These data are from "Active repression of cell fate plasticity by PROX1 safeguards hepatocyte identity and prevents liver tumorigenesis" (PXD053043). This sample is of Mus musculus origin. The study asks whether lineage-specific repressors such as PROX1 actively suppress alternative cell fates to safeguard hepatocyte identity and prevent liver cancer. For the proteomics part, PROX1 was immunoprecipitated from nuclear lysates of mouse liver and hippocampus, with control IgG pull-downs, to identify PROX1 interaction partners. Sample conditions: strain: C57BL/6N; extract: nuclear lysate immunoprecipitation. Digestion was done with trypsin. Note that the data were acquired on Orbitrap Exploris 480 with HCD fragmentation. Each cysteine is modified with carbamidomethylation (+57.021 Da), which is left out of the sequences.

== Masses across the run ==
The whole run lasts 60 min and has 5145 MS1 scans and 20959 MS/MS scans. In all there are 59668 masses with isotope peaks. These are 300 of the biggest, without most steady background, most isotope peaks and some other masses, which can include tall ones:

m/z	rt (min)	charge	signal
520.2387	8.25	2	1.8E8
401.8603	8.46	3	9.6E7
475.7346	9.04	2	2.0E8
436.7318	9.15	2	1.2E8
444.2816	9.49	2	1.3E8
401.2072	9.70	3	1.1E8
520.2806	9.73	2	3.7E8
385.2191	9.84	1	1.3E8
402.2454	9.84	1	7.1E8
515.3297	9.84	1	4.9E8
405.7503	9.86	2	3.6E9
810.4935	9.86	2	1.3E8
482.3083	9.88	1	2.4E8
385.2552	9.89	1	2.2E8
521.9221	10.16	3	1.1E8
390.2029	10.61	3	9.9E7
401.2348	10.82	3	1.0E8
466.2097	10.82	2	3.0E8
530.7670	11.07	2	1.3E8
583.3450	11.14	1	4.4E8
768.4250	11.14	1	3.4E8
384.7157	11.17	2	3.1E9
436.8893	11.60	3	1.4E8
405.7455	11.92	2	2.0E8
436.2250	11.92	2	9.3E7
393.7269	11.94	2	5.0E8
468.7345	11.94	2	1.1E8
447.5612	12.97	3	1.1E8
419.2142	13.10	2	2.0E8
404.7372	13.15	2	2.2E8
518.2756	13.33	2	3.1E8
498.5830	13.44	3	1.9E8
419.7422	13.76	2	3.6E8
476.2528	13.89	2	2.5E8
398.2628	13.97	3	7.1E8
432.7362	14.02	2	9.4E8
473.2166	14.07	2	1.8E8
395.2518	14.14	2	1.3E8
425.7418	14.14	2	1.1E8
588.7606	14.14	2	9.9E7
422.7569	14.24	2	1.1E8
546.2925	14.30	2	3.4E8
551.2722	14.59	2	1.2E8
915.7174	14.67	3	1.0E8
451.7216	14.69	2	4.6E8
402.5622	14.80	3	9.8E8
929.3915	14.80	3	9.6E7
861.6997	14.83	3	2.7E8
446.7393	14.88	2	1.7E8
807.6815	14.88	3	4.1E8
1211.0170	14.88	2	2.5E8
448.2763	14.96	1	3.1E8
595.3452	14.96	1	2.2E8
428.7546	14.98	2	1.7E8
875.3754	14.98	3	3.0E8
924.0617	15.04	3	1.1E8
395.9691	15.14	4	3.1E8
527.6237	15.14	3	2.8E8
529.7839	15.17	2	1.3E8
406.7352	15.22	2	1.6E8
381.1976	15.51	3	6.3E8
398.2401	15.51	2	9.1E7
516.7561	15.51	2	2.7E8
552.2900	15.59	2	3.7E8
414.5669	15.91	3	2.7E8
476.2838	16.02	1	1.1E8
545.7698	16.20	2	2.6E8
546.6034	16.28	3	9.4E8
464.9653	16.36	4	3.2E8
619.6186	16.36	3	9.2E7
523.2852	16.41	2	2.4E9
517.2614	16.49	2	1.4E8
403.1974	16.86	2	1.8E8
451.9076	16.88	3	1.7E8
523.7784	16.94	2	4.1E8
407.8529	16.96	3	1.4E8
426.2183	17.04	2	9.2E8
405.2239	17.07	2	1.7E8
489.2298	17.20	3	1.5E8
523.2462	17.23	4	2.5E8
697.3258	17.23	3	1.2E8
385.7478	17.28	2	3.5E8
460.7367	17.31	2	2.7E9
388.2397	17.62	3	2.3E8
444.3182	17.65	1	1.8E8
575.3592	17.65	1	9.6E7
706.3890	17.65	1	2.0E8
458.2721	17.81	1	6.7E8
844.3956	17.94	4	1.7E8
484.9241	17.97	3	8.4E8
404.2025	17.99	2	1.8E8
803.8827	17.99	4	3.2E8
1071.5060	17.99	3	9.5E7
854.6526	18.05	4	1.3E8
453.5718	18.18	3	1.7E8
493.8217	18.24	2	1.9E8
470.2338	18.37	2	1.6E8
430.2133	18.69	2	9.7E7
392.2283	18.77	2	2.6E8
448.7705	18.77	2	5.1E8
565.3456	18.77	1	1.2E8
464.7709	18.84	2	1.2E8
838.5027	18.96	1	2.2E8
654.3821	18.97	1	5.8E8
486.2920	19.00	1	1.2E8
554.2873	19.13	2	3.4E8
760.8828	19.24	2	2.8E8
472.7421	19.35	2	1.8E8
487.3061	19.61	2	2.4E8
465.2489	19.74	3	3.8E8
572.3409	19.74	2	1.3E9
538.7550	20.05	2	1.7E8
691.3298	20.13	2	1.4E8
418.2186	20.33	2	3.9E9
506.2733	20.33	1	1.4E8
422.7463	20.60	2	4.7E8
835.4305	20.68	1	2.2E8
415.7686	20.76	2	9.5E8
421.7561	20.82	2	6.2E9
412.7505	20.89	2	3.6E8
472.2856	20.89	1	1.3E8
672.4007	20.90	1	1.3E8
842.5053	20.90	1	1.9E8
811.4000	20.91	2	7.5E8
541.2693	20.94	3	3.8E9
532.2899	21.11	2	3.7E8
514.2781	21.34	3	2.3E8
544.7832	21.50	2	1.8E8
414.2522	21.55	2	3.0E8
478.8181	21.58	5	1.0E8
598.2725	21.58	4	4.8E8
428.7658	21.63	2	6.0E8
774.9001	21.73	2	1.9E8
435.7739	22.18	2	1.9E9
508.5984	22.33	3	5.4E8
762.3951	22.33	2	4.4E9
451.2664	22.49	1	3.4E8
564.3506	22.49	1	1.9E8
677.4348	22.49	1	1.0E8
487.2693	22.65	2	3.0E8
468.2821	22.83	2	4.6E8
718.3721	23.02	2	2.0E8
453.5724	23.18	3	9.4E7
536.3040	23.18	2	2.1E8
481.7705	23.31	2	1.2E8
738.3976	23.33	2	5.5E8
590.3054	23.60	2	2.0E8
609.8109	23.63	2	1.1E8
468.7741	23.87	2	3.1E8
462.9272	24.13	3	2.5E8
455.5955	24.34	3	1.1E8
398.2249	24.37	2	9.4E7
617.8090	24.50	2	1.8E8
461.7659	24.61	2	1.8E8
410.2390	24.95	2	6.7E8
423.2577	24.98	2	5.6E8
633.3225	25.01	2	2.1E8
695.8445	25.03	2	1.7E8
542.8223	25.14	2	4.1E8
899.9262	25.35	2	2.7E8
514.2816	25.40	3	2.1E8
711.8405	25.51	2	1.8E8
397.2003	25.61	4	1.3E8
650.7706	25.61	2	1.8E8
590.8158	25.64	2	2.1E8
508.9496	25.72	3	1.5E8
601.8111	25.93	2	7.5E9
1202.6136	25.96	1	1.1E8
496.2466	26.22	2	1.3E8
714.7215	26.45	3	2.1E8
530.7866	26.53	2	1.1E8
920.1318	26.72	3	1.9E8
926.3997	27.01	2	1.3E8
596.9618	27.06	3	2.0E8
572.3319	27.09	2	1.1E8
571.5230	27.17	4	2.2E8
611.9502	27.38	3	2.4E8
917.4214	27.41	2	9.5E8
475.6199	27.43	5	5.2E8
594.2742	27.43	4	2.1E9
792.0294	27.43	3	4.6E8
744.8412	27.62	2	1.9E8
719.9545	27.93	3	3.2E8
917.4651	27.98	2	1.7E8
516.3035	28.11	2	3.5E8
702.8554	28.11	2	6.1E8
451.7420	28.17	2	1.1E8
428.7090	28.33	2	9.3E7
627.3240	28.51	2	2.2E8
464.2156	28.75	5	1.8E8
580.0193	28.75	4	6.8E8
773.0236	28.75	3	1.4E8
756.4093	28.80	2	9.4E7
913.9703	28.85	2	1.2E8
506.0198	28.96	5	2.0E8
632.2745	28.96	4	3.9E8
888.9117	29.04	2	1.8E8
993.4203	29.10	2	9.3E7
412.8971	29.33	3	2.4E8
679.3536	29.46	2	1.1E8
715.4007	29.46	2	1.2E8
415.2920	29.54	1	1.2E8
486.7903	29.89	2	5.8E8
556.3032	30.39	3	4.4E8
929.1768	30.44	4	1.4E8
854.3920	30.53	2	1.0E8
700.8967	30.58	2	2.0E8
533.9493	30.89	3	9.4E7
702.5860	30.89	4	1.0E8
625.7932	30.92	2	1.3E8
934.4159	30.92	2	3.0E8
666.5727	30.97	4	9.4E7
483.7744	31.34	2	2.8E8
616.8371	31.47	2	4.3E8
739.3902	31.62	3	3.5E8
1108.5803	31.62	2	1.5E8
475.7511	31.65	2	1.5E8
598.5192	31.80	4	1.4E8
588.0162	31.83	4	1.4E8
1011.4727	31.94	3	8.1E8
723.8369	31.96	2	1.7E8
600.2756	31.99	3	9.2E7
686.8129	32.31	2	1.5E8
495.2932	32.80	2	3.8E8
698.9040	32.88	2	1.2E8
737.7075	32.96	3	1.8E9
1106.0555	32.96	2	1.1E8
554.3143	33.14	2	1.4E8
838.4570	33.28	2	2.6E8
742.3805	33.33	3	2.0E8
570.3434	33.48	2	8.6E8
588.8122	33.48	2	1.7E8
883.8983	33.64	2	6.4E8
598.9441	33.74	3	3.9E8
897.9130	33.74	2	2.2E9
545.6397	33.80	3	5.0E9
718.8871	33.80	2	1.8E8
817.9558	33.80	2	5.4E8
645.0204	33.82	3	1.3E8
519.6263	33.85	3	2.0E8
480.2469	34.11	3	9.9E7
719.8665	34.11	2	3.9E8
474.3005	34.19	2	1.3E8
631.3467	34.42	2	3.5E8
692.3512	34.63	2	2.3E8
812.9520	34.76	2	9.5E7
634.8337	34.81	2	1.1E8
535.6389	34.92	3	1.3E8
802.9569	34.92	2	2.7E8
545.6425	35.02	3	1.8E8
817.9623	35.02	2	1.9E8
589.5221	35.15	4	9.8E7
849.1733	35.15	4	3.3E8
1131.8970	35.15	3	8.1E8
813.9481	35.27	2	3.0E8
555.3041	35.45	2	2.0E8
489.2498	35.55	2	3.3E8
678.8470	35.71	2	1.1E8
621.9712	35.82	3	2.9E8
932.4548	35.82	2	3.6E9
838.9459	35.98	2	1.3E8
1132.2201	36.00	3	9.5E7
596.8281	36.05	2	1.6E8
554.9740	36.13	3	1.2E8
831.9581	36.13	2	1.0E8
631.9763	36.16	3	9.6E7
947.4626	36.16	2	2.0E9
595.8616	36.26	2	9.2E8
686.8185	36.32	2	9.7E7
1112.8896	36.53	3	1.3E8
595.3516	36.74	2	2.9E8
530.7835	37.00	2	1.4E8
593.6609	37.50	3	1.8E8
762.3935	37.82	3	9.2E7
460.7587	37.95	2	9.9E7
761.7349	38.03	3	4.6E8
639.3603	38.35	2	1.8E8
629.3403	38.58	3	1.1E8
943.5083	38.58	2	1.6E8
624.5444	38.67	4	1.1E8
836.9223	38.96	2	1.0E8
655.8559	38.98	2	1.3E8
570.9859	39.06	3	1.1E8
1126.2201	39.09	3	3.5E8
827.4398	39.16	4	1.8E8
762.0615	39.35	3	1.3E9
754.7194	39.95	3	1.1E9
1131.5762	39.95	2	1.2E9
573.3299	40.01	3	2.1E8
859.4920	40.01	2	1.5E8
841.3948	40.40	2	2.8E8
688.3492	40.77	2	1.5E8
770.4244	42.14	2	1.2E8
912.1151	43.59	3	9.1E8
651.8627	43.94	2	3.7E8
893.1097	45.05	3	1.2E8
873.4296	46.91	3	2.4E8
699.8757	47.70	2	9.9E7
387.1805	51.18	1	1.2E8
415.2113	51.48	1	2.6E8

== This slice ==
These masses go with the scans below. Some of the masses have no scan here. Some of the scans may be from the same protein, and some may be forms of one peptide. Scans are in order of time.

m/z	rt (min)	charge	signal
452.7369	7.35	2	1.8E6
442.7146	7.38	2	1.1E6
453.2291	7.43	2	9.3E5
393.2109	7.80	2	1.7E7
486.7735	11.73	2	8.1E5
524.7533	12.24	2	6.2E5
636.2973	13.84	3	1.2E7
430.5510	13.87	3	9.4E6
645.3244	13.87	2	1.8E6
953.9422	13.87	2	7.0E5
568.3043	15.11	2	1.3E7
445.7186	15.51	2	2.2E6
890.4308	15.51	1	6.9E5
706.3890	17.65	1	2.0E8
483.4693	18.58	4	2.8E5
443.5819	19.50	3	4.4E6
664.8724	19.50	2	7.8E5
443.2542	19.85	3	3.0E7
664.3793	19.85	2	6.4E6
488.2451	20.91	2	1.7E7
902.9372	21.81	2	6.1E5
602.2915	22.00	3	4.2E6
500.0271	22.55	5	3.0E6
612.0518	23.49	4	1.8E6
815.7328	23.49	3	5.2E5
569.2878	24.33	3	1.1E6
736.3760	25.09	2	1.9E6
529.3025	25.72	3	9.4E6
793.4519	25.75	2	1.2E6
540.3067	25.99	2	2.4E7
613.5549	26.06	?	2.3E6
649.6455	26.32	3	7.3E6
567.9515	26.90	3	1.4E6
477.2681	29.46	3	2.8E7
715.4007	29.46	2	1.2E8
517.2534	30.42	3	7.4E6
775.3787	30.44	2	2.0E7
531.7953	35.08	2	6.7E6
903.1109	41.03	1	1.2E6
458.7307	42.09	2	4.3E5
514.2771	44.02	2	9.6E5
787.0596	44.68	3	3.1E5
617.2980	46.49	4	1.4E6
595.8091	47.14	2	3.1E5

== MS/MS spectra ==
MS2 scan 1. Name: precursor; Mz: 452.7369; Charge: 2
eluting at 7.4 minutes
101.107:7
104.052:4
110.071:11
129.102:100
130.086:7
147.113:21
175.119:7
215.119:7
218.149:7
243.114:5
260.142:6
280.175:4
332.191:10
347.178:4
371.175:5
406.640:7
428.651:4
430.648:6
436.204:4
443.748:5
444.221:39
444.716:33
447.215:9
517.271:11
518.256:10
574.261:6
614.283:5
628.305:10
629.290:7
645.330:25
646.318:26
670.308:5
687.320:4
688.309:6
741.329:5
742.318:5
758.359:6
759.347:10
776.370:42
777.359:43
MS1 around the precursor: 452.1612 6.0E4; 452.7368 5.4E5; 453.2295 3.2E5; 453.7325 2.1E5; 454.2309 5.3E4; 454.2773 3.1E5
What each peak is: 101.107: a1, 104.052: M immonium, 129.102: y1-H2O, 130.086: y1-NH3, 147.113: y1, 218.149: y2, 243.114: b2-NH3, 260.142: b2, 332.191: y3, 371.175: b3-NH3, 444.221: precursor-NH3^2+, 517.271: y5, 628.305: y6-NH3, 645.330: y6, 687.320: b6, 741.329: b7-NH3, 758.359: b7, 759.347: y7-NH3, 776.370: y7
Top hit: KMQANNAK (prob. 99%)

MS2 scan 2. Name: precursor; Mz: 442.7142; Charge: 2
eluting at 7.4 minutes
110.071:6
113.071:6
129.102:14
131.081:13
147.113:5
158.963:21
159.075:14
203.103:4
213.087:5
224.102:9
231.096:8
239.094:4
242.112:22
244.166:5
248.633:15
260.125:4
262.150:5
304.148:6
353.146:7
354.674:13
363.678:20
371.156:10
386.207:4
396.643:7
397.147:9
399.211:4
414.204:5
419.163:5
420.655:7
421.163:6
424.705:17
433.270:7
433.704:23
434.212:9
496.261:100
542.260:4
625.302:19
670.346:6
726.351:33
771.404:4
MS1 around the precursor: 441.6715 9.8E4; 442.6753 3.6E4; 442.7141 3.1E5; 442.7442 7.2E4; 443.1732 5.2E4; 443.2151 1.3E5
What each peak is: 110.071: H immonium, 131.081: a2, 159.075: b2, 203.103: internal TT, 213.087: internal TE-H2O, 231.096: internal TE, 242.112: b3-H2O, 248.633: y4^2+, 260.125: b3, 262.150: y2, 304.148: y5-H2O^2+, 354.674: y6-H2O^2+, 363.678: y6^2+, 371.156: b4-H2O, 399.211: y3, 414.204: y7^2+, 433.704: precursor-H2O^2+, 496.261: y4, 625.302: y5, 726.351: y6
Top hit: GTTEPHSR (prob. 99%)

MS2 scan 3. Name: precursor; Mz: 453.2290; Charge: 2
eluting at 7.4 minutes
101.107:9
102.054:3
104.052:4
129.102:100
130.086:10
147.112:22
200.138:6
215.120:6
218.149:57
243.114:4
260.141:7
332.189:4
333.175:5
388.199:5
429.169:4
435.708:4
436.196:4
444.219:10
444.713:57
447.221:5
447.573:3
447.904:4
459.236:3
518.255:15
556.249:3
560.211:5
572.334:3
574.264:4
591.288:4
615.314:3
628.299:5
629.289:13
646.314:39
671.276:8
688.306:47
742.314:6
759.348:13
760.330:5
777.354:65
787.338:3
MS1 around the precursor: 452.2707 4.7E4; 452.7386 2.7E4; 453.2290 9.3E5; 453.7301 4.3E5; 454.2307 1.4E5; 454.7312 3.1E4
Relative to scan 1, the neutral mass is about 0.98 Da heavier. The peaks in common include that scan's b2, y1 and y2. Moved by the same mass: scan 1's b6 to 688.306, b7 to 759.348, y3 to 333.175, y5 to 518.255, y6 to 646.314.
What each peak is: 101.107: a1, 104.052: M immonium, 129.102: y1-H2O, 130.086: y1-NH3, 147.112: y1, 200.138: y2-H2O, 218.149: y2, 243.114: b2-NH3, 260.141: b2, 333.175: y3, 388.199: b3, 429.169: internal QANN[+0.9840], 444.219: precursor-H2O^2+, 444.713: precursor-NH3^2+, 447.221: y4, 459.236: b4, 518.255: y5, 556.249: b5-NH3, 629.289: y6-NH3, 646.314: y6, 671.276: b6-NH3, 688.306: b6, 742.314: b7-NH3, 759.348: b7, 760.330: y7-NH3, 777.354: y7
Top hit: KMQANN[+0.9840]AK (prob. 85%); alternatively KMQAN[+0.9840]NAK (prob. 15%)
The site of the modification is ambiguous.

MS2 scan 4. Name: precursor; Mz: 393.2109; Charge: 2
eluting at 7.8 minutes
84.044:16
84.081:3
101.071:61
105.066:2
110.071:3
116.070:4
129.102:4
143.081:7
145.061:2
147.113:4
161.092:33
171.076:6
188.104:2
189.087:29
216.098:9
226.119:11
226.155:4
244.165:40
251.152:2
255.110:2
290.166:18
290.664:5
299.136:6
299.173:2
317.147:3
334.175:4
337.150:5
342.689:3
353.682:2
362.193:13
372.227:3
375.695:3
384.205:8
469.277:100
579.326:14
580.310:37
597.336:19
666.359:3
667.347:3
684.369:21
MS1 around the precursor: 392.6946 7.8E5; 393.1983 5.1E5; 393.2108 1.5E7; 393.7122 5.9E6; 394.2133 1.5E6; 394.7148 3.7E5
What each peak is: 84.044: Q-NH3 immonium, 84.081: K-NH3 immonium, 101.071: Q immonium, 129.102: y1-H2O, 147.113: y1, 161.092: a2, 171.076: b2-H2O, 188.104: internal SQ-CO, 189.087: b2, 216.098: internal SQ, 226.119: internal QP, 226.155: y2-H2O, 244.165: y2, 290.664: y5-NH3^2+, 299.136: b3-H2O, 299.173: y5^2+, 317.147: b3, 334.175: y6-NH3^2+, 342.689: y6^2+, 372.227: y3, 384.205: precursor-H2O^2+, 469.277: y4, 580.310: y5-NH3, 597.336: y5, 666.359: y6-H2O, 667.347: y6-NH3, 684.369: y6
Top hit: TSQPQPK (prob. 99%)

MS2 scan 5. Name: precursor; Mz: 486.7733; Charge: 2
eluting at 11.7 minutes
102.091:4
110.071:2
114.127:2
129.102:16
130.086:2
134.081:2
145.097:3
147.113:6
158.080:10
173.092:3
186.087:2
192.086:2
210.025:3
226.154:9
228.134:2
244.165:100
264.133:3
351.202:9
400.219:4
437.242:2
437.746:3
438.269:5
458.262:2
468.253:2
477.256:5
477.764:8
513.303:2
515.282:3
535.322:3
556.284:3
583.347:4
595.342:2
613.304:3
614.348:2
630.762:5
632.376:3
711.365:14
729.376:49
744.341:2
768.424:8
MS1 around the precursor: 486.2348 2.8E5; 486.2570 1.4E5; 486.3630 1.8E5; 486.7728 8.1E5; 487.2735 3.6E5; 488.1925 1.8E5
What each peak is: 129.102: y1-H2O, 130.086: y1-NH3, 147.113: y1, 226.154: y2-H2O, 244.165: y2, 400.219: internal KGVD, 458.262: b4, 477.764: precursor-H2O^2+, 515.282: b5, 614.348: b6, 711.365: b7-H2O, 729.376: b7
Top hit: ESLKGVDPK (prob. 99%)

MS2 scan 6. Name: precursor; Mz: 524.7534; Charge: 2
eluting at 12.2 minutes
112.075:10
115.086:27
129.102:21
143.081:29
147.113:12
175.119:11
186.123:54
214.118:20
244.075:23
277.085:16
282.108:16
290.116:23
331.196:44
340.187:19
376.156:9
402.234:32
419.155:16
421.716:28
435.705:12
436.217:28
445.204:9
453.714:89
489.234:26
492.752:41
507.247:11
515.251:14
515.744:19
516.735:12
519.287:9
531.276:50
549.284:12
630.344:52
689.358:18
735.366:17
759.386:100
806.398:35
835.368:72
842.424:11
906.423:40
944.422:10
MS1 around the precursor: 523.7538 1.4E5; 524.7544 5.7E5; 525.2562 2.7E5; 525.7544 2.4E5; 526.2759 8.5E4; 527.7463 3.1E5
What each peak is: 115.086: a2, 129.102: y1-H2O, 143.081: b2, 147.113: y1, 277.085: internal M[+15.9949]E, 290.116: b3, 331.196: y3, 376.156: internal M[+15.9949]EV, 402.234: y4, 419.155: b4, 421.716: y8-CH4SO^2+, 445.204: y8-NH3^2+, 453.714: y8^2+, 489.234: y9^2+, 492.752: precursor-CH4SO^2+, 515.744: precursor-H2O^2+, 531.276: y5, 630.344: y6, 759.386: y7, 842.424: y8-CH4SO, 906.423: y8
Top hit: AAM[+15.9949]EVEAPSK (prob. 99%)

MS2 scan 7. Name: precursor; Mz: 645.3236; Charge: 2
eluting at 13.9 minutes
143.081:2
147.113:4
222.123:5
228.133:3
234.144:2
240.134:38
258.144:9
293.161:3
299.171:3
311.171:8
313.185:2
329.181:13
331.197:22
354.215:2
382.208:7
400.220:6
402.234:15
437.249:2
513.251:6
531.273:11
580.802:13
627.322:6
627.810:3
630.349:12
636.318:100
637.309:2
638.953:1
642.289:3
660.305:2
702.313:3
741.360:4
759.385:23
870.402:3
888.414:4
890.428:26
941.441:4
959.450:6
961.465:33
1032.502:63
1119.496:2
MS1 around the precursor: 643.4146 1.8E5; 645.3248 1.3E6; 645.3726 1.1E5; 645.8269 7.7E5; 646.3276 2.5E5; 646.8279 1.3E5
Relative to scan 6, this peptide measures about 241.14 Da heavier. Shared peaks include that scan's y1, y3, y4, y5 and y6. Shifted by that mass: that scan's b4 to 660.305 (b6 here).
What each peak is: 143.081: internal AA, 147.113: y1, 234.144: y2, 240.134: b2-H2O, 258.144: b2, 311.171: b3-H2O, 313.185: y3-H2O, 329.181: b3, 331.197: y3, 382.208: b4-H2O, 400.220: b4, 402.234: y4, 513.251: b5-H2O, 531.273: y5, 580.802: y11^2+, 630.349: y6, 636.318: precursor-H2O^2+, 642.289: b6-H2O, 660.305: b6, 741.360: b7-H2O, 870.402: b8-H2O, 888.414: b8, 890.428: y8, 941.441: b9-H2O, 959.450: b9, 961.465: y9, 1032.502: y10
Top hit: EKAAMEVEAPSK (prob. 99%)

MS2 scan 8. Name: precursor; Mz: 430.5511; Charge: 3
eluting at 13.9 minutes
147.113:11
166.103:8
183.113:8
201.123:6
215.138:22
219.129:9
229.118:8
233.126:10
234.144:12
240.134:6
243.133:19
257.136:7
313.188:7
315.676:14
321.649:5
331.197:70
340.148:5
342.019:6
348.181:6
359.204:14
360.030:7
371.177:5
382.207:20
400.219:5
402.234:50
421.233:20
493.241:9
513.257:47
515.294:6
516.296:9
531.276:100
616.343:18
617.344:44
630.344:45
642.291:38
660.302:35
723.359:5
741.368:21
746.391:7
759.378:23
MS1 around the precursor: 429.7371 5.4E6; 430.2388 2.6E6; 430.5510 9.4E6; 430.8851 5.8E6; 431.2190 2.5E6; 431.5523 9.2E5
Same neutral mass as scan 7, at another charge and at about the same time. The peaks in common include that scan's b4, b6, y1, y2, y3, y4, y5 and y6.
What each peak is: 147.113: y1, 166.103: y3^2+, 201.123: internal EV-CO, 229.118: internal EV, 234.144: y2, 240.134: b2-H2O, 257.136: y5-H2O^2+, 313.188: y3-H2O, 315.676: y6^2+, 321.649: b6-H2O^2+, 331.197: y3, 382.207: b4-H2O, 400.219: b4, 402.234: y4, 531.276: y5, 630.344: y6, 642.291: b6-H2O, 660.302: b6
Top hit: EKAAMEVEAPSK (prob. 99%)

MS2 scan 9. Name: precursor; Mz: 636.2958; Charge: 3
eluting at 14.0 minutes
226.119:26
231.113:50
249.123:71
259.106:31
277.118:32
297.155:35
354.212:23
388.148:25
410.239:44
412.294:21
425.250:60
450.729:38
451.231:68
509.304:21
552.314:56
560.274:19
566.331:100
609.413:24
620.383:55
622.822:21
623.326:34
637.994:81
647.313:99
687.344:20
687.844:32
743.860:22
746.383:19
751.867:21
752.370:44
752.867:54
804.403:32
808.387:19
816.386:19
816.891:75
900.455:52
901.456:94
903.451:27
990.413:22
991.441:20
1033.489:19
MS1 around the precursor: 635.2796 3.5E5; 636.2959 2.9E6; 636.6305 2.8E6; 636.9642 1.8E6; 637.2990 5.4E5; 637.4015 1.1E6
What each peak is: 249.123: a2, 259.106: b2-H2O, 277.118: b2, 354.212: internal KQP, 388.148: b3-H2O, 450.729: y8^2+, 560.274: y4, 647.313: y5, 746.383: y6, 900.455: y8, 990.413: b8-NH3
Top hit: EFEEESKQPGVSEQQR (prob. 90%)

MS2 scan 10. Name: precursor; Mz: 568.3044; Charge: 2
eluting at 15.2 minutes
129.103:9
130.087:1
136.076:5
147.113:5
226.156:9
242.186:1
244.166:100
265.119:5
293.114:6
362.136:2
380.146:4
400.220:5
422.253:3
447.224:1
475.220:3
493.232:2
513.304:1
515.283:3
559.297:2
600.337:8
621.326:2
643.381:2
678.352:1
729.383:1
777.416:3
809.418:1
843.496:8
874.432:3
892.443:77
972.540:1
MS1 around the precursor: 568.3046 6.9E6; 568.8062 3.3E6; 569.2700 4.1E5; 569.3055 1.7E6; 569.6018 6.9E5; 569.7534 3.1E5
Compared with scan 5, this peptide measures about 163.06 Da heavier. The peaks in common include that scan's y1 and y2. Moved by the same mass: scan 5's b4 to 621.326 (b5 here), b5 to 678.352 (b6 here), b6 to 777.416 (b7 here), b7 to 892.443 (b8 here).
What each peak is: 129.103: y1-H2O, 130.087: y1-NH3, 136.076: Y immonium, 147.113: y1, 226.156: y2-H2O, 242.186: internal LK, 244.166: y2, 265.119: a2, 293.114: b2, 362.136: b3-H2O, 380.146: b3, 400.220: internal KGVD, 422.253: y8^2+, 475.220: b4-H2O, 493.232: b4, 515.283: y5, 559.297: precursor-H2O^2+, 621.326: b5, 643.381: y6, 678.352: b6, 777.416: b7, 843.496: y8, 874.432: b8-H2O, 892.443: b8, 972.540: y9
Top hit: YESLKGVDPK (prob. 99%)

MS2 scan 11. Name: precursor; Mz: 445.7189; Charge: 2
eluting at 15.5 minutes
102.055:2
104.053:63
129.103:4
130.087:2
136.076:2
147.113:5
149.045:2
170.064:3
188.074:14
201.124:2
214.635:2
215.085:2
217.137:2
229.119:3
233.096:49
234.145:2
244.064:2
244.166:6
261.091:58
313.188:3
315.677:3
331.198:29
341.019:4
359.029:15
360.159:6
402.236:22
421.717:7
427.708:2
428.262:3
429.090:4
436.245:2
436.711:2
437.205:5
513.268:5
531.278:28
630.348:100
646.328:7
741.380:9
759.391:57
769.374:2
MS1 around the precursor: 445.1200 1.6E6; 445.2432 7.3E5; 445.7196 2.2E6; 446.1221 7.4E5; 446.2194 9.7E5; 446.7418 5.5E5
Against scan 8, the neutral mass is about 399.21 Da lighter. Recurring here: that scan's y1, y2, y3, y4, y5, y6 and y6^2+. Shifted by that mass: that scan's b6 to 261.091 (b2 here).
What each peak is: 102.055: E immonium, 104.053: M immonium, 129.103: y1-H2O, 130.087: y1-NH3, 147.113: y1, 201.124: internal EV-CO, 229.119: internal EV, 233.096: a2, 234.145: y2, 261.091: b2, 313.188: y3-H2O, 315.677: y6^2+, 331.198: y3, 360.159: b3, 402.236: y4, 436.711: precursor-H2O^2+, 437.205: precursor-NH3^2+, 513.268: y5-H2O, 531.278: y5, 630.348: y6, 741.380: y7-H2O, 759.391: y7
Top hit: MEVEAPSK (prob. 99%)

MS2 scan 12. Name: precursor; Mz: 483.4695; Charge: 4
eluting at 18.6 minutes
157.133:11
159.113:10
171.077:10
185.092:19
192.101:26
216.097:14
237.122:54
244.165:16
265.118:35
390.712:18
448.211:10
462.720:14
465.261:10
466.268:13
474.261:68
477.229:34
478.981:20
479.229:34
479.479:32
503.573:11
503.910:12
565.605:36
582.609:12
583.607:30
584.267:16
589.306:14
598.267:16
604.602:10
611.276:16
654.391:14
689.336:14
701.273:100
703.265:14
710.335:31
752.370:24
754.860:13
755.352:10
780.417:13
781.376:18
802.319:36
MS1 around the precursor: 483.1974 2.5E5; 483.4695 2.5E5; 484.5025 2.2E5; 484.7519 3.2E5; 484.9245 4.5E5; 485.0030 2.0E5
What each peak is: none
Top hit: not identified

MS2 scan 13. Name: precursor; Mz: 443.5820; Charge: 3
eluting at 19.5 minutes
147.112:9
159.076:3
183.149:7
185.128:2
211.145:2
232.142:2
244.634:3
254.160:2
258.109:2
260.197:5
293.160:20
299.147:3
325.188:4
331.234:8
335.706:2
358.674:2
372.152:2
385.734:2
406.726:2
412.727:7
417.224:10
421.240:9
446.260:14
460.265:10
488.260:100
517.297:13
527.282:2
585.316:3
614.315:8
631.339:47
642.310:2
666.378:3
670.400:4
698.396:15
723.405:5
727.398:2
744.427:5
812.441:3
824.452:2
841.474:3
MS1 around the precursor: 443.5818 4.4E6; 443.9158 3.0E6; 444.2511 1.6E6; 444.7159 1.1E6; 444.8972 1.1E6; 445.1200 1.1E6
What each peak is: 147.112: y1, 183.149: internal PI-CO, 185.128: internal AI, 211.145: internal PI, 244.634: b4^2+, 254.160: b2, 258.109: internal AN[+0.9840]A, 260.197: y2, 293.160: b5^2+, 325.188: internal PIN, 331.234: y3, 372.152: internal NAN[+0.9840]A, 406.726: b7^2+, 412.727: y8-NH3^2+, 417.224: b3, 421.240: y8^2+, 446.260: y4, 460.265: a4, 488.260: b4, 517.297: y5, 585.316: b5, 614.315: y6-NH3, 631.339: y6, 670.400: a6, 698.396: b6, 727.398: y7-NH3, 744.427: y7, 812.441: b7, 824.452: y8-NH3, 841.474: y8
Top hit: RPYAPINAN[+0.9840]AIK (prob. 99%)

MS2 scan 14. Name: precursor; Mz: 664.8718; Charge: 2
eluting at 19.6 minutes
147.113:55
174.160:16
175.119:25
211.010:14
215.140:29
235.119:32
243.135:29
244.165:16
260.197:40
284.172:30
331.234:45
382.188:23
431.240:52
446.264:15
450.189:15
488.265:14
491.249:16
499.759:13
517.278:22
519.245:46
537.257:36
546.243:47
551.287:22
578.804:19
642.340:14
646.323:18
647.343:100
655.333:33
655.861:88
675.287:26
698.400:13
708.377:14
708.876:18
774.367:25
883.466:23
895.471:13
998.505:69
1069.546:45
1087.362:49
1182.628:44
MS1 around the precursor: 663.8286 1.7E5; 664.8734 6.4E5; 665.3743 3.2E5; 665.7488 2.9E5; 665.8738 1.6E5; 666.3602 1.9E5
The same neutral mass as scan 13, at another charge and at about the same time. Shared peaks include scan 13's b4, b6, y1, y2, y3 and y4.
What each peak is: 147.113: y1, 260.197: y2, 331.234: y3, 446.264: y4, 488.265: b4, 491.249: b9-NH3^2+, 499.759: b9^2+, 655.861: precursor-H2O^2+, 698.400: b6, 998.505: b9, 1069.546: b10, 1182.628: b11
Top hit: RPYAPINAN[+0.9840]AIK (prob. 99%)

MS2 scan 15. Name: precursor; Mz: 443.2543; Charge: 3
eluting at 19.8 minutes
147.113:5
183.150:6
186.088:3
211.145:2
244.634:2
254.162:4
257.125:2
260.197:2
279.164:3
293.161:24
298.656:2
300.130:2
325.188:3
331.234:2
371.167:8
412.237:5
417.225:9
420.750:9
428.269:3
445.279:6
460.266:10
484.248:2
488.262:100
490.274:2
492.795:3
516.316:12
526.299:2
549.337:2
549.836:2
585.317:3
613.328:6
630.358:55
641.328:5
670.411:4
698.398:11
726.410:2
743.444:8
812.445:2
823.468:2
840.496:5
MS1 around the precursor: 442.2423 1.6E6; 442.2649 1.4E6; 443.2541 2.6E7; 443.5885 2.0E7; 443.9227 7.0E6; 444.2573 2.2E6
Against scan 13, this peptide measures about 0.98 Da lighter. The peaks in common include scan 13's b4^2+, b5, b5^2+, b6, b7, y1, y2 and y3. Shifted by that mass: that scan's y4 to 445.279, y5 to 516.316, y6 to 630.358, y7 to 743.444, y8 to 840.496.
What each peak is: 147.113: y1, 183.150: internal PI-CO, 186.088: internal NA, 211.145: internal PI, 244.634: b4^2+, 254.162: b2, 257.125: internal ANA, 260.197: y2, 293.161: b5^2+, 300.130: internal NAN, 325.188: internal PIN, 331.234: y3, 371.167: internal NANA, 412.237: y8-NH3^2+, 417.225: b3, 420.750: y8^2+, 445.279: y4, 460.266: a4, 488.262: b4, 516.316: y5, 585.317: b5, 613.328: y6-NH3, 630.358: y6, 698.398: b6, 726.410: y7-NH3, 743.444: y7, 812.445: b7, 823.468: y8-NH3, 840.496: y8
Top hit: RPYAPINANAIK (prob. 99%)

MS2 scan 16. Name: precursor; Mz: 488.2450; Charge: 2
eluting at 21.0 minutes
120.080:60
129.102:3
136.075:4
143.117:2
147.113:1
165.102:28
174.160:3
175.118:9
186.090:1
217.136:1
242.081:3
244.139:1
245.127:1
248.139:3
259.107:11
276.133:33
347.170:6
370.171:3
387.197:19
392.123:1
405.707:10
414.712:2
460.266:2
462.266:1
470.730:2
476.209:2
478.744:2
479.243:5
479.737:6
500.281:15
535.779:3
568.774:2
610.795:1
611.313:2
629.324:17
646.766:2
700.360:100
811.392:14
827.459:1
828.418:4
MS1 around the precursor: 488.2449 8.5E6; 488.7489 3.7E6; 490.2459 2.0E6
What each peak is: 120.080: F immonium, 175.118: y1, 248.139: a2, 259.107: b2-NH3, 276.133: b2, 347.170: b3, 370.171: y3-NH3, 387.197: y3, 405.707: y7-H2O^2+, 414.712: y7^2+, 476.209: b4, 479.243: precursor-H2O^2+, 479.737: precursor-NH3^2+, 500.281: y4, 611.313: y5-H2O, 629.324: y5, 700.360: y6, 811.392: y7-NH3, 828.418: y7
Top hit: FQAEIPDR (prob. 90%)

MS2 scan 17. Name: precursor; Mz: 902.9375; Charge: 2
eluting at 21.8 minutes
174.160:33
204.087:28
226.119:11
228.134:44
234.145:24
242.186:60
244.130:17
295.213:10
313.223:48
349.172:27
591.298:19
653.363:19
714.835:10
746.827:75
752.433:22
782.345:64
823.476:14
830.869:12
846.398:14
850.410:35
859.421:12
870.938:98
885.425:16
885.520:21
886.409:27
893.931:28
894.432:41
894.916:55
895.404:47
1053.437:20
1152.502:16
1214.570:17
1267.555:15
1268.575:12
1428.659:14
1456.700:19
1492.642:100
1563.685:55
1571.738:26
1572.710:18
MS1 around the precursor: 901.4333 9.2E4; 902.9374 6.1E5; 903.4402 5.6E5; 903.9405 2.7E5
What each peak is: 226.119: internal PQ, 234.145: y2, 242.186: b2, 244.130: internal DK, 295.213: b3-H2O, 313.223: b3, 349.172: y3, 591.298: y5, 653.363: b6, 746.827: y13^2+, 752.433: b7, 782.345: y14^2+, 823.476: b8, 846.398: y15^2+, 850.410: b15^2+, 870.938: precursor-CH4SO^2+, 893.931: precursor-H2O^2+, 894.432: precursor-NH3^2+, 1053.437: y9, 1152.502: y10, 1214.570: b11, 1456.700: b13, 1492.642: y13, 1563.685: y14, 1571.738: b14
Top hit: IKAPQDVAM[+15.9949]EDLEDKS (prob. 99%)

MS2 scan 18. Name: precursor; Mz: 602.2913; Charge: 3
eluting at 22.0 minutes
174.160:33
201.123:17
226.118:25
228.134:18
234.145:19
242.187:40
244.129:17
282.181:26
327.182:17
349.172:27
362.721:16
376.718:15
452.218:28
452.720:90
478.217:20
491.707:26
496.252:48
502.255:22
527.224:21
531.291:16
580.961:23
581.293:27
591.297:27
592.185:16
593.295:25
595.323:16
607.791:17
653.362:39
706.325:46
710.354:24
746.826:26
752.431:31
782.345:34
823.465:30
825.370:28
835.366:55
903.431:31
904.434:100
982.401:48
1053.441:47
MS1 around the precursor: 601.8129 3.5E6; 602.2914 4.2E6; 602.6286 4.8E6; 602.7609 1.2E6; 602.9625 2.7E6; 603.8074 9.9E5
The same neutral mass as scan 17, in a different charge state and at about the same time. The peaks in common include scan 17's b7, b8, y2, y3, y5, y9, y13^2+ and y14^2+.
What each peak is: 226.118: internal PQ, 234.145: y2, 242.187: b2, 244.129: internal DK, 327.182: b6^2+, 349.172: y3, 376.718: b7^2+, 478.217: y4, 491.707: y8^2+, 527.224: y9^2+, 580.961: precursor-CH4SO^3+, 581.293: precursor-CH4SO^3+ isotope, 591.297: y5, 607.791: b11^2+, 653.362: b6, 706.325: y6, 746.826: y13^2+, 752.431: b7, 782.345: y14^2+, 823.465: b8, 835.366: y7, 982.401: y8, 1053.441: y9
Top hit: IKAPQDVAM[+15.9949]EDLEDKS (prob. 99%)

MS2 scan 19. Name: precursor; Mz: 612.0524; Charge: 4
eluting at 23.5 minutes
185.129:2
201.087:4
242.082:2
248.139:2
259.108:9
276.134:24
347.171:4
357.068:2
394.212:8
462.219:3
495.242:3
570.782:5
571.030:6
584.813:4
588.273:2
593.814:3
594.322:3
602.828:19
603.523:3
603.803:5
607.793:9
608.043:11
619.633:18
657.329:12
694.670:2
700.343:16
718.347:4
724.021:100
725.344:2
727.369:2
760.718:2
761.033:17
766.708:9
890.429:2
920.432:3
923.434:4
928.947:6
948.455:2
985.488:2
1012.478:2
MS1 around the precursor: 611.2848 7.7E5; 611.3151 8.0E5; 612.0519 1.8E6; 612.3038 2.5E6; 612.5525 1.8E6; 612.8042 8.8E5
What each peak is: 185.129: internal LA, 201.087: internal AE, 248.139: a2, 259.108: b2-NH3, 276.134: b2, 347.171: b3, 394.212: y6^2+, 495.242: y8^2+, 588.273: y10^2+, 607.793: precursor-NH3^4+, 608.043: precursor-NH3^4+ isotope, 619.633: y16^3+, 657.329: y17^3+, 700.343: y18^3+, 724.021: y19^3+, 766.708: y20^3+, 920.432: y16-NH3^2+, 928.947: y16^2+, 985.488: y17^2+
Top hit: FQAEIPDRLAEGESDNRNQQK (prob. 90%)

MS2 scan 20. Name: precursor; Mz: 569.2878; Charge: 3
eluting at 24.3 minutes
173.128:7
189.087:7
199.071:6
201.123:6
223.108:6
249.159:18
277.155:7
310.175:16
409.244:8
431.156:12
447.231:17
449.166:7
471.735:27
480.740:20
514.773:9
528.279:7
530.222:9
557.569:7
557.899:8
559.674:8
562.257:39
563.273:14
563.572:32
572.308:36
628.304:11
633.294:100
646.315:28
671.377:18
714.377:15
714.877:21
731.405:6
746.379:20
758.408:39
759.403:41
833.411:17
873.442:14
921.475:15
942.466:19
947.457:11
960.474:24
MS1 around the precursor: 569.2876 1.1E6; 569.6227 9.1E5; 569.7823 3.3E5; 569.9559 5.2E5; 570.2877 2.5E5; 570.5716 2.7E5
What each peak is: 173.128: internal IS-CO, 201.123: internal IS, 447.231: y4, 471.735: b9-H2O^2+, 480.740: b9^2+, 528.279: b10-H2O^2+, 562.257: y5, 628.304: b6-H2O, 633.294: y6, 646.315: b6, 731.405: a7, 746.379: y7, 759.403: b7, 833.411: y8, 873.442: b8, 942.466: b9-H2O, 947.457: y9, 960.474: b9
Top hit: RDISSSLNSLADSNAR (prob. 90%)
Probably mixed in: ESYSVYVYK, 2+, precursor 569.28. Ions: 310.175: y2, 409.244: y3, 572.308: y4, 671.377: y5, 758.408: y6, 921.475: y7

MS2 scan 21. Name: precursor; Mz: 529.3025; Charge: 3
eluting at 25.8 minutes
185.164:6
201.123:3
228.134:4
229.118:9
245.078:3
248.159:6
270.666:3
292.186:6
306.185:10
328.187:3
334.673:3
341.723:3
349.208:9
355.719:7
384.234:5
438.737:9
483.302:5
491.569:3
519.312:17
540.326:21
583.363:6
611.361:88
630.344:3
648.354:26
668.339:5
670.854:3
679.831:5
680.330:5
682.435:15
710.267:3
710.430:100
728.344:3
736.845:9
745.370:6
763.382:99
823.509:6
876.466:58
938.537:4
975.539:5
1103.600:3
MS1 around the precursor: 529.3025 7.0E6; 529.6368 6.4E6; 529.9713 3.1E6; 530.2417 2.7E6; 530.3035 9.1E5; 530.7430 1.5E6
What each peak is: 201.123: internal ID-CO, 228.134: internal QV, 229.118: internal ID, 245.078: internal DE, 248.159: y2, 270.666: b5^2+, 306.185: b6^2+, 328.187: internal VID, 349.208: y3, 355.719: b7^2+, 384.234: b3, 438.737: y8^2+, 483.302: b4, 519.312: y5, 540.326: b5, 583.363: a6, 611.361: b6, 630.344: y6-H2O, 648.354: y6, 682.435: a7, 710.430: b7, 745.370: y7-H2O, 763.382: y7, 823.509: b8, 876.466: y8, 938.537: b9, 975.539: y9, 1103.600: y11
Top hit: RQVVGAVIDEGLTTK (prob. 99%)

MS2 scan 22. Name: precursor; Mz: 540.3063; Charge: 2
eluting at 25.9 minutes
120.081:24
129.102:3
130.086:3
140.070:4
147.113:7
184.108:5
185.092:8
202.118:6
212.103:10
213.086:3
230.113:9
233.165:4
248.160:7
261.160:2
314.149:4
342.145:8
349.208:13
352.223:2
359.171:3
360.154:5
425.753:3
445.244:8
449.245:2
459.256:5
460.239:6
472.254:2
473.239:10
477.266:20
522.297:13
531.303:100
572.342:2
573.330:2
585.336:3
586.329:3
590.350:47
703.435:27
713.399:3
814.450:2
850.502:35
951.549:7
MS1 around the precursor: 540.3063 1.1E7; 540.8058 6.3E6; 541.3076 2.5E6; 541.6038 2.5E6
What each peak is: 120.081: F immonium, 129.102: y1-H2O, 130.086: y1-NH3, 147.113: y1, 202.118: a2, 212.103: b2-H2O, 213.086: b2-NH3, 230.113: b2, 233.165: internal FL-CO, 248.160: y2, 261.160: internal FL, 349.208: y3, 352.223: y6^2+, 359.171: b3-H2O, 360.154: b3-NH3, 425.753: y7^2+, 459.256: y4-H2O, 460.239: y4-NH3, 472.254: b4-H2O, 473.239: b4-NH3, 477.266: y4, 531.303: precursor-H2O^2+, 572.342: y5-H2O, 585.336: b5-H2O, 590.350: y5, 703.435: y6, 713.399: b6-H2O, 814.450: b7-H2O, 850.502: y7, 951.549: y8
Top hit: QTFLLQTTK (prob. 99%)

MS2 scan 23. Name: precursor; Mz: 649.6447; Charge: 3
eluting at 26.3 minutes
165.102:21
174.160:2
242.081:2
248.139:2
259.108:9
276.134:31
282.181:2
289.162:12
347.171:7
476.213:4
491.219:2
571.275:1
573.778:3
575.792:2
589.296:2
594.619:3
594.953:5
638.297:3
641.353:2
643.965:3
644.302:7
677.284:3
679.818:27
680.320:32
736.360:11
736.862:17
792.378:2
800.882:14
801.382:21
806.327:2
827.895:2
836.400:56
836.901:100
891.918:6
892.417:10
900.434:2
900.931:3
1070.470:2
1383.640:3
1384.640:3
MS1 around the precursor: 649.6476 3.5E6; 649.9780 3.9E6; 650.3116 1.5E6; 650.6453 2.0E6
Against scan 19, the neutral mass is about 498.27 Da lighter. Shared peaks include scan 19's b2 and b3. Shifted by that mass, divided by the ion's charge: scan 19's y16^2+ to 679.818 (y12^2+ here), y17^2+ to 736.360 (y13^2+ here).
What each peak is: 248.139: a2, 259.108: b2-NH3, 276.134: b2, 289.162: y2, 347.171: b3, 476.213: b4, 491.219: y4, 573.778: y10^2+, 589.296: b5, 643.965: precursor-NH3^3+, 677.284: y6, 679.818: y12^2+, 680.320: y12^2+ isotope, 736.360: y13^2+, 736.862: y13^2+ isotope, 800.882: y14^2+, 801.382: b7, 806.327: y7, 827.895: y15-NH3^2+, 836.400: y15^2+, 836.901: y15^2+ isotope, 891.918: y16-NH3^2+, 892.417: y16-NH3^2+ isotope, 900.434: y16^2+, 900.931: y16^2+ isotope
Top hit: FQAEIPDRLAEGESDNR (prob. 99%)

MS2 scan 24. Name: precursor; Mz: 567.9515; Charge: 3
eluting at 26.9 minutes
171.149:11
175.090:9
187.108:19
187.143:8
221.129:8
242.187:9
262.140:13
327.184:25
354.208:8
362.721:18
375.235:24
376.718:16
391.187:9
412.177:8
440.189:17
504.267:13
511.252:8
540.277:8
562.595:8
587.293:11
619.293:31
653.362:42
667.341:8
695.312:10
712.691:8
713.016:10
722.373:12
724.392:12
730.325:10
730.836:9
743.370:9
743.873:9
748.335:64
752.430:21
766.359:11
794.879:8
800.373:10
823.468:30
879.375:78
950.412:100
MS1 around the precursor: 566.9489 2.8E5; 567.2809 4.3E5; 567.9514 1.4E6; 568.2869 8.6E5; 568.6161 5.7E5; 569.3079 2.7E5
Against scan 18, this peptide measures about 103.02 Da lighter. The peaks in common include that scan's b2, b6, b6^2+, b7, b7^2+ and b8. Moved by the same mass, divided by the ion's charge: scan 18's y8 to 879.375 (y7 here), y8^2+ to 440.189 (y7^2+ here), y9 to 950.412 (y8 here), y13^2+ to 695.312 (y12^2+ here), y14^2+ to 730.836 (y13^2+ here).
What each peak is: 242.187: b2, 262.140: y2, 327.184: b6^2+, 376.718: b7^2+, 440.189: y7^2+, 504.267: y4, 511.252: internal PQDVA, 619.293: y5, 653.362: b6, 695.312: y12^2+, 730.325: y6-H2O, 730.836: y13^2+, 748.335: y6, 752.430: b7, 794.879: y14^2+, 823.468: b8, 879.375: y7, 950.412: y8
Top hit: IKAPQDVAMEDLEDK (prob. 99%)

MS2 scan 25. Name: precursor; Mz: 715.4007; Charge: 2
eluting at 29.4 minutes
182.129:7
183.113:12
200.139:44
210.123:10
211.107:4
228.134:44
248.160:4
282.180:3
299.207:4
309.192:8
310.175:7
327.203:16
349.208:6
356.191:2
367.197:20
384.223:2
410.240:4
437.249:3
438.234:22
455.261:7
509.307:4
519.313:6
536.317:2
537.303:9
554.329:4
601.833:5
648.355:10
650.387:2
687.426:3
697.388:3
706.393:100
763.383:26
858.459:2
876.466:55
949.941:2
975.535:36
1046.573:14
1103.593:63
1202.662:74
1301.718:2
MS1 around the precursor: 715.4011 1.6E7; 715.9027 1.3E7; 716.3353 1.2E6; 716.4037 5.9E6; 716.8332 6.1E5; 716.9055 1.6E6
Compared with scan 21, this peptide measures about 156.10 Da lighter. The peaks in common include scan 21's y2, y3, y5, y6, y7, y8, y9 and y11. Shifted by that mass: scan 21's b3 to 228.134 (b2 here), b4 to 327.203 (b3 here), b5 to 384.223 (b4 here), b6 to 455.261 (b5 here), b7 to 554.329 (b6 here).
What each peak is: 200.139: a2, 210.123: b2-H2O, 211.107: b2-NH3, 228.134: b2, 248.160: y2, 299.207: a3, 309.192: b3-H2O, 310.175: b3-NH3, 327.203: b3, 349.208: y3, 367.197: b4-NH3, 384.223: b4, 437.249: b5-H2O, 438.234: b5-NH3, 455.261: b5, 519.313: y5, 536.317: b6-H2O, 537.303: b6-NH3, 554.329: b6, 601.833: y12^2+, 648.355: y6, 650.387: b7-NH3, 706.393: precursor-H2O^2+, 763.383: y7, 858.459: y8-H2O, 876.466: y8, 975.535: y9, 1046.573: y10, 1103.593: y11, 1202.662: y12, 1301.718: y13
Top hit: QVVGAVIDEGLTTK (prob. 99%)

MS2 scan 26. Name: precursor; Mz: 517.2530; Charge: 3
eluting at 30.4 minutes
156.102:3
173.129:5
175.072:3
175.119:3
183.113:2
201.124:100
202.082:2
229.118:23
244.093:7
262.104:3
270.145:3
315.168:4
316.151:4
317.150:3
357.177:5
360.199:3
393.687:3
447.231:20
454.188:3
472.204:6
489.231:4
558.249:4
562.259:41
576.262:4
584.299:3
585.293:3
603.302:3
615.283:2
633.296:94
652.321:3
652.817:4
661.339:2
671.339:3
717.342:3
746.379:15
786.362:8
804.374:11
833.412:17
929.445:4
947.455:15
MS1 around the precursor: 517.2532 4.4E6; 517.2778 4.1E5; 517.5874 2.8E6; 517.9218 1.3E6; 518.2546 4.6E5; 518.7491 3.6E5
Relative to scan 20, the neutral mass is about 156.10 Da lighter. The peaks in common include that scan's y4, y5, y6, y7, y8 and y9. Moved by the same mass: that scan's b7 to 603.302 (b6 here), b8 to 717.342 (b7 here), b9 to 804.374 (b8 here).
What each peak is: 175.072: internal SS, 175.119: y1, 201.124: a2, 202.082: internal NS, 229.118: b2, 244.093: internal SSS-H2O, 262.104: internal SSS, 315.168: internal SLN, 316.151: b3, 317.150: y6^2+, 360.199: y3, 447.231: y4, 472.204: b5-H2O, 562.259: y5, 585.293: b6-H2O, 603.302: b6, 615.283: y6-H2O, 633.296: y6, 652.321: y13-H2O^2+, 652.817: y13-H2O^2+ isotope, 717.342: b7, 746.379: y7, 786.362: b8-H2O, 804.374: b8, 833.412: y8, 929.445: y9-H2O, 947.455: y9
Top hit: DISSSLNSLADSNAR (prob. 99%)

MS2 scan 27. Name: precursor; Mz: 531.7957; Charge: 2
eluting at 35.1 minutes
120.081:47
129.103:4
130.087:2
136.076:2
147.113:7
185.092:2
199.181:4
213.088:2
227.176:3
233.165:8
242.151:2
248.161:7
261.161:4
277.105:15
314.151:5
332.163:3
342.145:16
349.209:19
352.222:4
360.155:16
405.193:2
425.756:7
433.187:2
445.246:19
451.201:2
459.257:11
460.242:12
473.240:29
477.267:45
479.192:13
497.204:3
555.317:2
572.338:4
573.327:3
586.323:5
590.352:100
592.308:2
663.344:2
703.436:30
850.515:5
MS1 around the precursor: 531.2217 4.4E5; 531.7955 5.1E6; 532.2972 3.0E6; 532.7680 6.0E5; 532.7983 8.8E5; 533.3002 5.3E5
Against scan 22, the neutral mass is about 17.02 Da lighter. Shared peaks include that scan's y1, y2, y3, y4, y5, y6, y6^2+ and y7^2+. Moved by the same mass: that scan's b2 to 213.088.
What each peak is: 120.081: F immonium, 129.103: y1-H2O, 130.087: y1-NH3, 147.113: y1, 185.092: a2, 199.181: internal LL-CO, 213.088: b2, 227.176: internal LL, 233.165: internal FL-CO, 242.151: internal LQ, 248.161: y2, 261.161: internal FL, 332.163: a3, 342.145: b3-H2O, 349.209: y3, 352.222: y6^2+, 360.155: b3, 425.756: y7^2+, 445.246: a4, 459.257: y4-H2O, 460.242: y4-NH3, 473.240: b4, 477.267: y4, 572.338: y5-H2O, 573.327: y5-NH3, 586.323: b5, 590.352: y5, 703.436: y6
Top hit: [-17.0265]-QTFLLQTTK (prob. 99%)

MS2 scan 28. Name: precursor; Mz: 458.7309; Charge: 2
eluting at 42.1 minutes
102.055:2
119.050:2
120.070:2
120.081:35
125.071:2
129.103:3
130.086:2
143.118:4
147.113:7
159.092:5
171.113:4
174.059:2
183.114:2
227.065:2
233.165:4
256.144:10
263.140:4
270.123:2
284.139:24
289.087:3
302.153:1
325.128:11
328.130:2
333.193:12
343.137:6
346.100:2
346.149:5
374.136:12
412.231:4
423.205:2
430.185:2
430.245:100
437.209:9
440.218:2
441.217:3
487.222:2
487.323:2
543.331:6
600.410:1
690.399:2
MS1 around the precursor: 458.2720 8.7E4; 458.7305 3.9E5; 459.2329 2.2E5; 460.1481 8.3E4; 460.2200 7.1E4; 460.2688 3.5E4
What each peak is: 120.081: F immonium, 129.103: y1-H2O, 130.086: y1-NH3, 147.113: y1, 159.092: W immonium, 227.065: b2, 256.144: internal PW-CO, 284.139: internal PW, 333.193: y2, 374.136: b3, 430.245: y3, 487.222: b4, 543.331: y4, 690.399: y5
Top hit: [-17.0265]-QDFLPWK (prob. 99%)

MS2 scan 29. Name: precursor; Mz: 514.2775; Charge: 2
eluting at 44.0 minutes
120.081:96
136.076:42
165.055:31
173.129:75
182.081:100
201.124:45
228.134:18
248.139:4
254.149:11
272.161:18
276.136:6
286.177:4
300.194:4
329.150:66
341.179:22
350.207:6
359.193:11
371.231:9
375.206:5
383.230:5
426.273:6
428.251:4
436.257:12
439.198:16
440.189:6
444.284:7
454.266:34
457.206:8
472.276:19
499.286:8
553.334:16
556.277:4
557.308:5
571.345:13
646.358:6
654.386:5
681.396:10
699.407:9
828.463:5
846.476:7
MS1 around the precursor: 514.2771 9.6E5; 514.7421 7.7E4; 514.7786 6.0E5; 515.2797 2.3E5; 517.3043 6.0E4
What each peak is: 120.081: F immonium, 136.076: Y immonium, 173.129: a2, 182.081: y1, 201.124: b2, 228.134: internal VQ, 248.139: internal QF-CO, 254.149: b3-H2O, 272.161: b3, 276.136: internal QF, 300.194: internal SIV, 329.150: y2, 341.179: b4-H2O, 359.193: b4, 371.231: internal ASIV, 375.206: internal VQF, 428.251: internal SIVQ, 439.198: y3-H2O, 444.284: a5, 454.266: b5-H2O, 457.206: y3, 472.276: b5, 553.334: b6-H2O, 556.277: y4, 571.345: b6, 681.396: b7-H2O, 699.407: b7, 828.463: b8-H2O, 846.476: b8
Top hit: SLASIVQFY (prob. 99%)

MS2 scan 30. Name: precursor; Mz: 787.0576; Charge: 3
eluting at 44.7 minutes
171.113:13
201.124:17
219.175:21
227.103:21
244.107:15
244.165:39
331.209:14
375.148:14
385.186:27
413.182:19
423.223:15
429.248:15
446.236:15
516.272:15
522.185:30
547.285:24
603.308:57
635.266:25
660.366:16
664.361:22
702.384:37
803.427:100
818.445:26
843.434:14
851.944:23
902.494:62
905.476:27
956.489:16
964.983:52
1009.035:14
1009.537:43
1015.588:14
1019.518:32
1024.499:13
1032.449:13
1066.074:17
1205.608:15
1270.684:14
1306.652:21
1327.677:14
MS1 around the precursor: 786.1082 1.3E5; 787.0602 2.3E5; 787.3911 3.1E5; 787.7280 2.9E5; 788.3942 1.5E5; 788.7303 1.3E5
What each peak is: none
Top hit: unidentified

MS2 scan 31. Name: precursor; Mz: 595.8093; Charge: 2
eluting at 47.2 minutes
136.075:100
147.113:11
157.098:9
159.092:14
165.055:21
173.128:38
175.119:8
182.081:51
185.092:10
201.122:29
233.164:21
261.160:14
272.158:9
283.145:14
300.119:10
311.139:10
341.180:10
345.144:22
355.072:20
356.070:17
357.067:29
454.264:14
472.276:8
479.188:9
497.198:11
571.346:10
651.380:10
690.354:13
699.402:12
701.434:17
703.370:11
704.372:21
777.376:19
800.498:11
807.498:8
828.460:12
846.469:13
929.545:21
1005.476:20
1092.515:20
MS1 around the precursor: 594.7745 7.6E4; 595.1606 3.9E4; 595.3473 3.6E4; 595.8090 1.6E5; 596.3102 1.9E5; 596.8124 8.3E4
Compared with scan 29, this peptide measures about 163.06 Da heavier. Recurring here: scan 29's b2, b3, b5, b6, b7, b8 and y1.
What each peak is: 136.075: Y immonium, 173.128: a2, 182.081: y1, 201.122: b2, 272.158: b3, 283.145: internal FY-CO, 311.139: internal FY, 341.180: b4-H2O, 345.144: y2, 454.264: b5-H2O, 472.276: b5, 571.346: b6, 699.402: b7, 828.460: b8-H2O, 846.469: b8
Top hit: SLASIVQFYY (prob. 99%)

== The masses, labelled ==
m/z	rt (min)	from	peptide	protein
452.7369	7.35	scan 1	KMQANNAK	Rpl29
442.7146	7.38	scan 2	GTTEPHSR	Mta2
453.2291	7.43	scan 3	KMQANN[+0.9840]AK (site uncertain)	Rpl29
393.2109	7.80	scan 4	TSQPQPK	Uncharacterized protein C11orf98 homolog (Q9D937)
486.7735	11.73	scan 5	ESLKGVDPK	Rpl29
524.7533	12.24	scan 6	AAM[+15.9949]EVEAPSK	Uncharacterized protein C11orf98 homolog (Q9D937)
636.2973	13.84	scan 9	EFEEESKQPGVSEQQR	Mta2
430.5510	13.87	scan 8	EKAAMEVEAPSK	Uncharacterized protein C11orf98 homolog (Q9D937)
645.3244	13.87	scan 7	EKAAMEVEAPSK	Uncharacterized protein C11orf98 homolog (Q9D937)
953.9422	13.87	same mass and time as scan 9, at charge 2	EFEEESKQPGVSEQQR	Mta2
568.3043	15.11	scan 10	YESLKGVDPK	Rpl29
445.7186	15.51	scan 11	MEVEAPSK	Uncharacterized protein C11orf98 homolog (Q9D937)
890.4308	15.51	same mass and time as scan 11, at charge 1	MEVEAPSK	Uncharacterized protein C11orf98 homolog (Q9D937)
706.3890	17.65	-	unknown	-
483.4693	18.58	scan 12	unknown	-
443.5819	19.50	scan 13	RPYAPINAN[+0.9840]AIK	Mta2
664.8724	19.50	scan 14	RPYAPINAN[+0.9840]AIK	Mta2
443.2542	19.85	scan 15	RPYAPINANAIK	Mta2
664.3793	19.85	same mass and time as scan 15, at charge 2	RPYAPINANAIK	Mta2
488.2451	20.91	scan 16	FQAEIPDR	Mta2
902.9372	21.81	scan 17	IKAPQDVAM[+15.9949]EDLEDKS	Uncharacterized protein C11orf98 homolog (Q9D937)
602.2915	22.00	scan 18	IKAPQDVAM[+15.9949]EDLEDKS	Uncharacterized protein C11orf98 homolog (Q9D937)
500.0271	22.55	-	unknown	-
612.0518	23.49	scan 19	FQAEIPDRLAEGESDNRNQQK	Mta2
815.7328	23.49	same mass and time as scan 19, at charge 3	FQAEIPDRLAEGESDNRNQQK	Mta2
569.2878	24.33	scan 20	RDISSSLNSLADSNAR	Mta2
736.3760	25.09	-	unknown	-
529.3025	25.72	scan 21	RQVVGAVIDEGLTTK	Uncharacterized protein C11orf98 homolog (Q9D937)
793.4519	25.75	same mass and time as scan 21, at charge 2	RQVVGAVIDEGLTTK	Uncharacterized protein C11orf98 homolog (Q9D937)
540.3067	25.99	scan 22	QTFLLQTTK	Mta2
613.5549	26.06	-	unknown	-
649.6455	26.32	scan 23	FQAEIPDRLAEGESDNR	Mta2
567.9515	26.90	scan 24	IKAPQDVAMEDLEDK	Uncharacterized protein C11orf98 homolog (Q9D937)
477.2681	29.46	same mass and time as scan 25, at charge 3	QVVGAVIDEGLTTK	Uncharacterized protein C11orf98 homolog (Q9D937)
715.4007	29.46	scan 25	QVVGAVIDEGLTTK	Uncharacterized protein C11orf98 homolog (Q9D937)
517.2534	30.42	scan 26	DISSSLNSLADSNAR	Mta2
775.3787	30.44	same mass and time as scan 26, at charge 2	DISSSLNSLADSNAR	Mta2
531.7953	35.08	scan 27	[-17.0265]-QTFLLQTTK	Mta2
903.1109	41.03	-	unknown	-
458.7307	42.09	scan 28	[-17.0265]-QDFLPWK	Mta2 (or a close relative)
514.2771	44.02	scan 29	SLASIVQFY	Mta2
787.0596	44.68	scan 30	unknown	-
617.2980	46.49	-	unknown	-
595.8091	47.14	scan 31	SLASIVQFYY	Mta2

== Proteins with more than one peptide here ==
- Scans 1, 3, 5 and 10: 3 peptides of Large ribosomal subunit protein eL29 (Rpl29, P47915). These scans cover residues 29-38 and 56-63 of its 160 residues.
- Scans 2, 9, 13, 14, 15, 16, 19, 20, 22, 23, 26, 27, 28, 29 and 31: 12 peptides of Metastasis-associated protein MTA2 (Mta2, Q9R190). These scans cover residues 49-80, 153-173, 292-308, 416-423, 452-460 and 481-492 of its 668 residues. 1 of the peptides could also come from a close relative.
- Scans 4, 6, 7, 8, 11, 17, 18, 21, 24 and 25: 8 peptides of Uncharacterized protein C11orf98 homolog (Q9D937). These scans cover residues 34-48, 82-93, 97-103 and 108-123 of its 123 residues.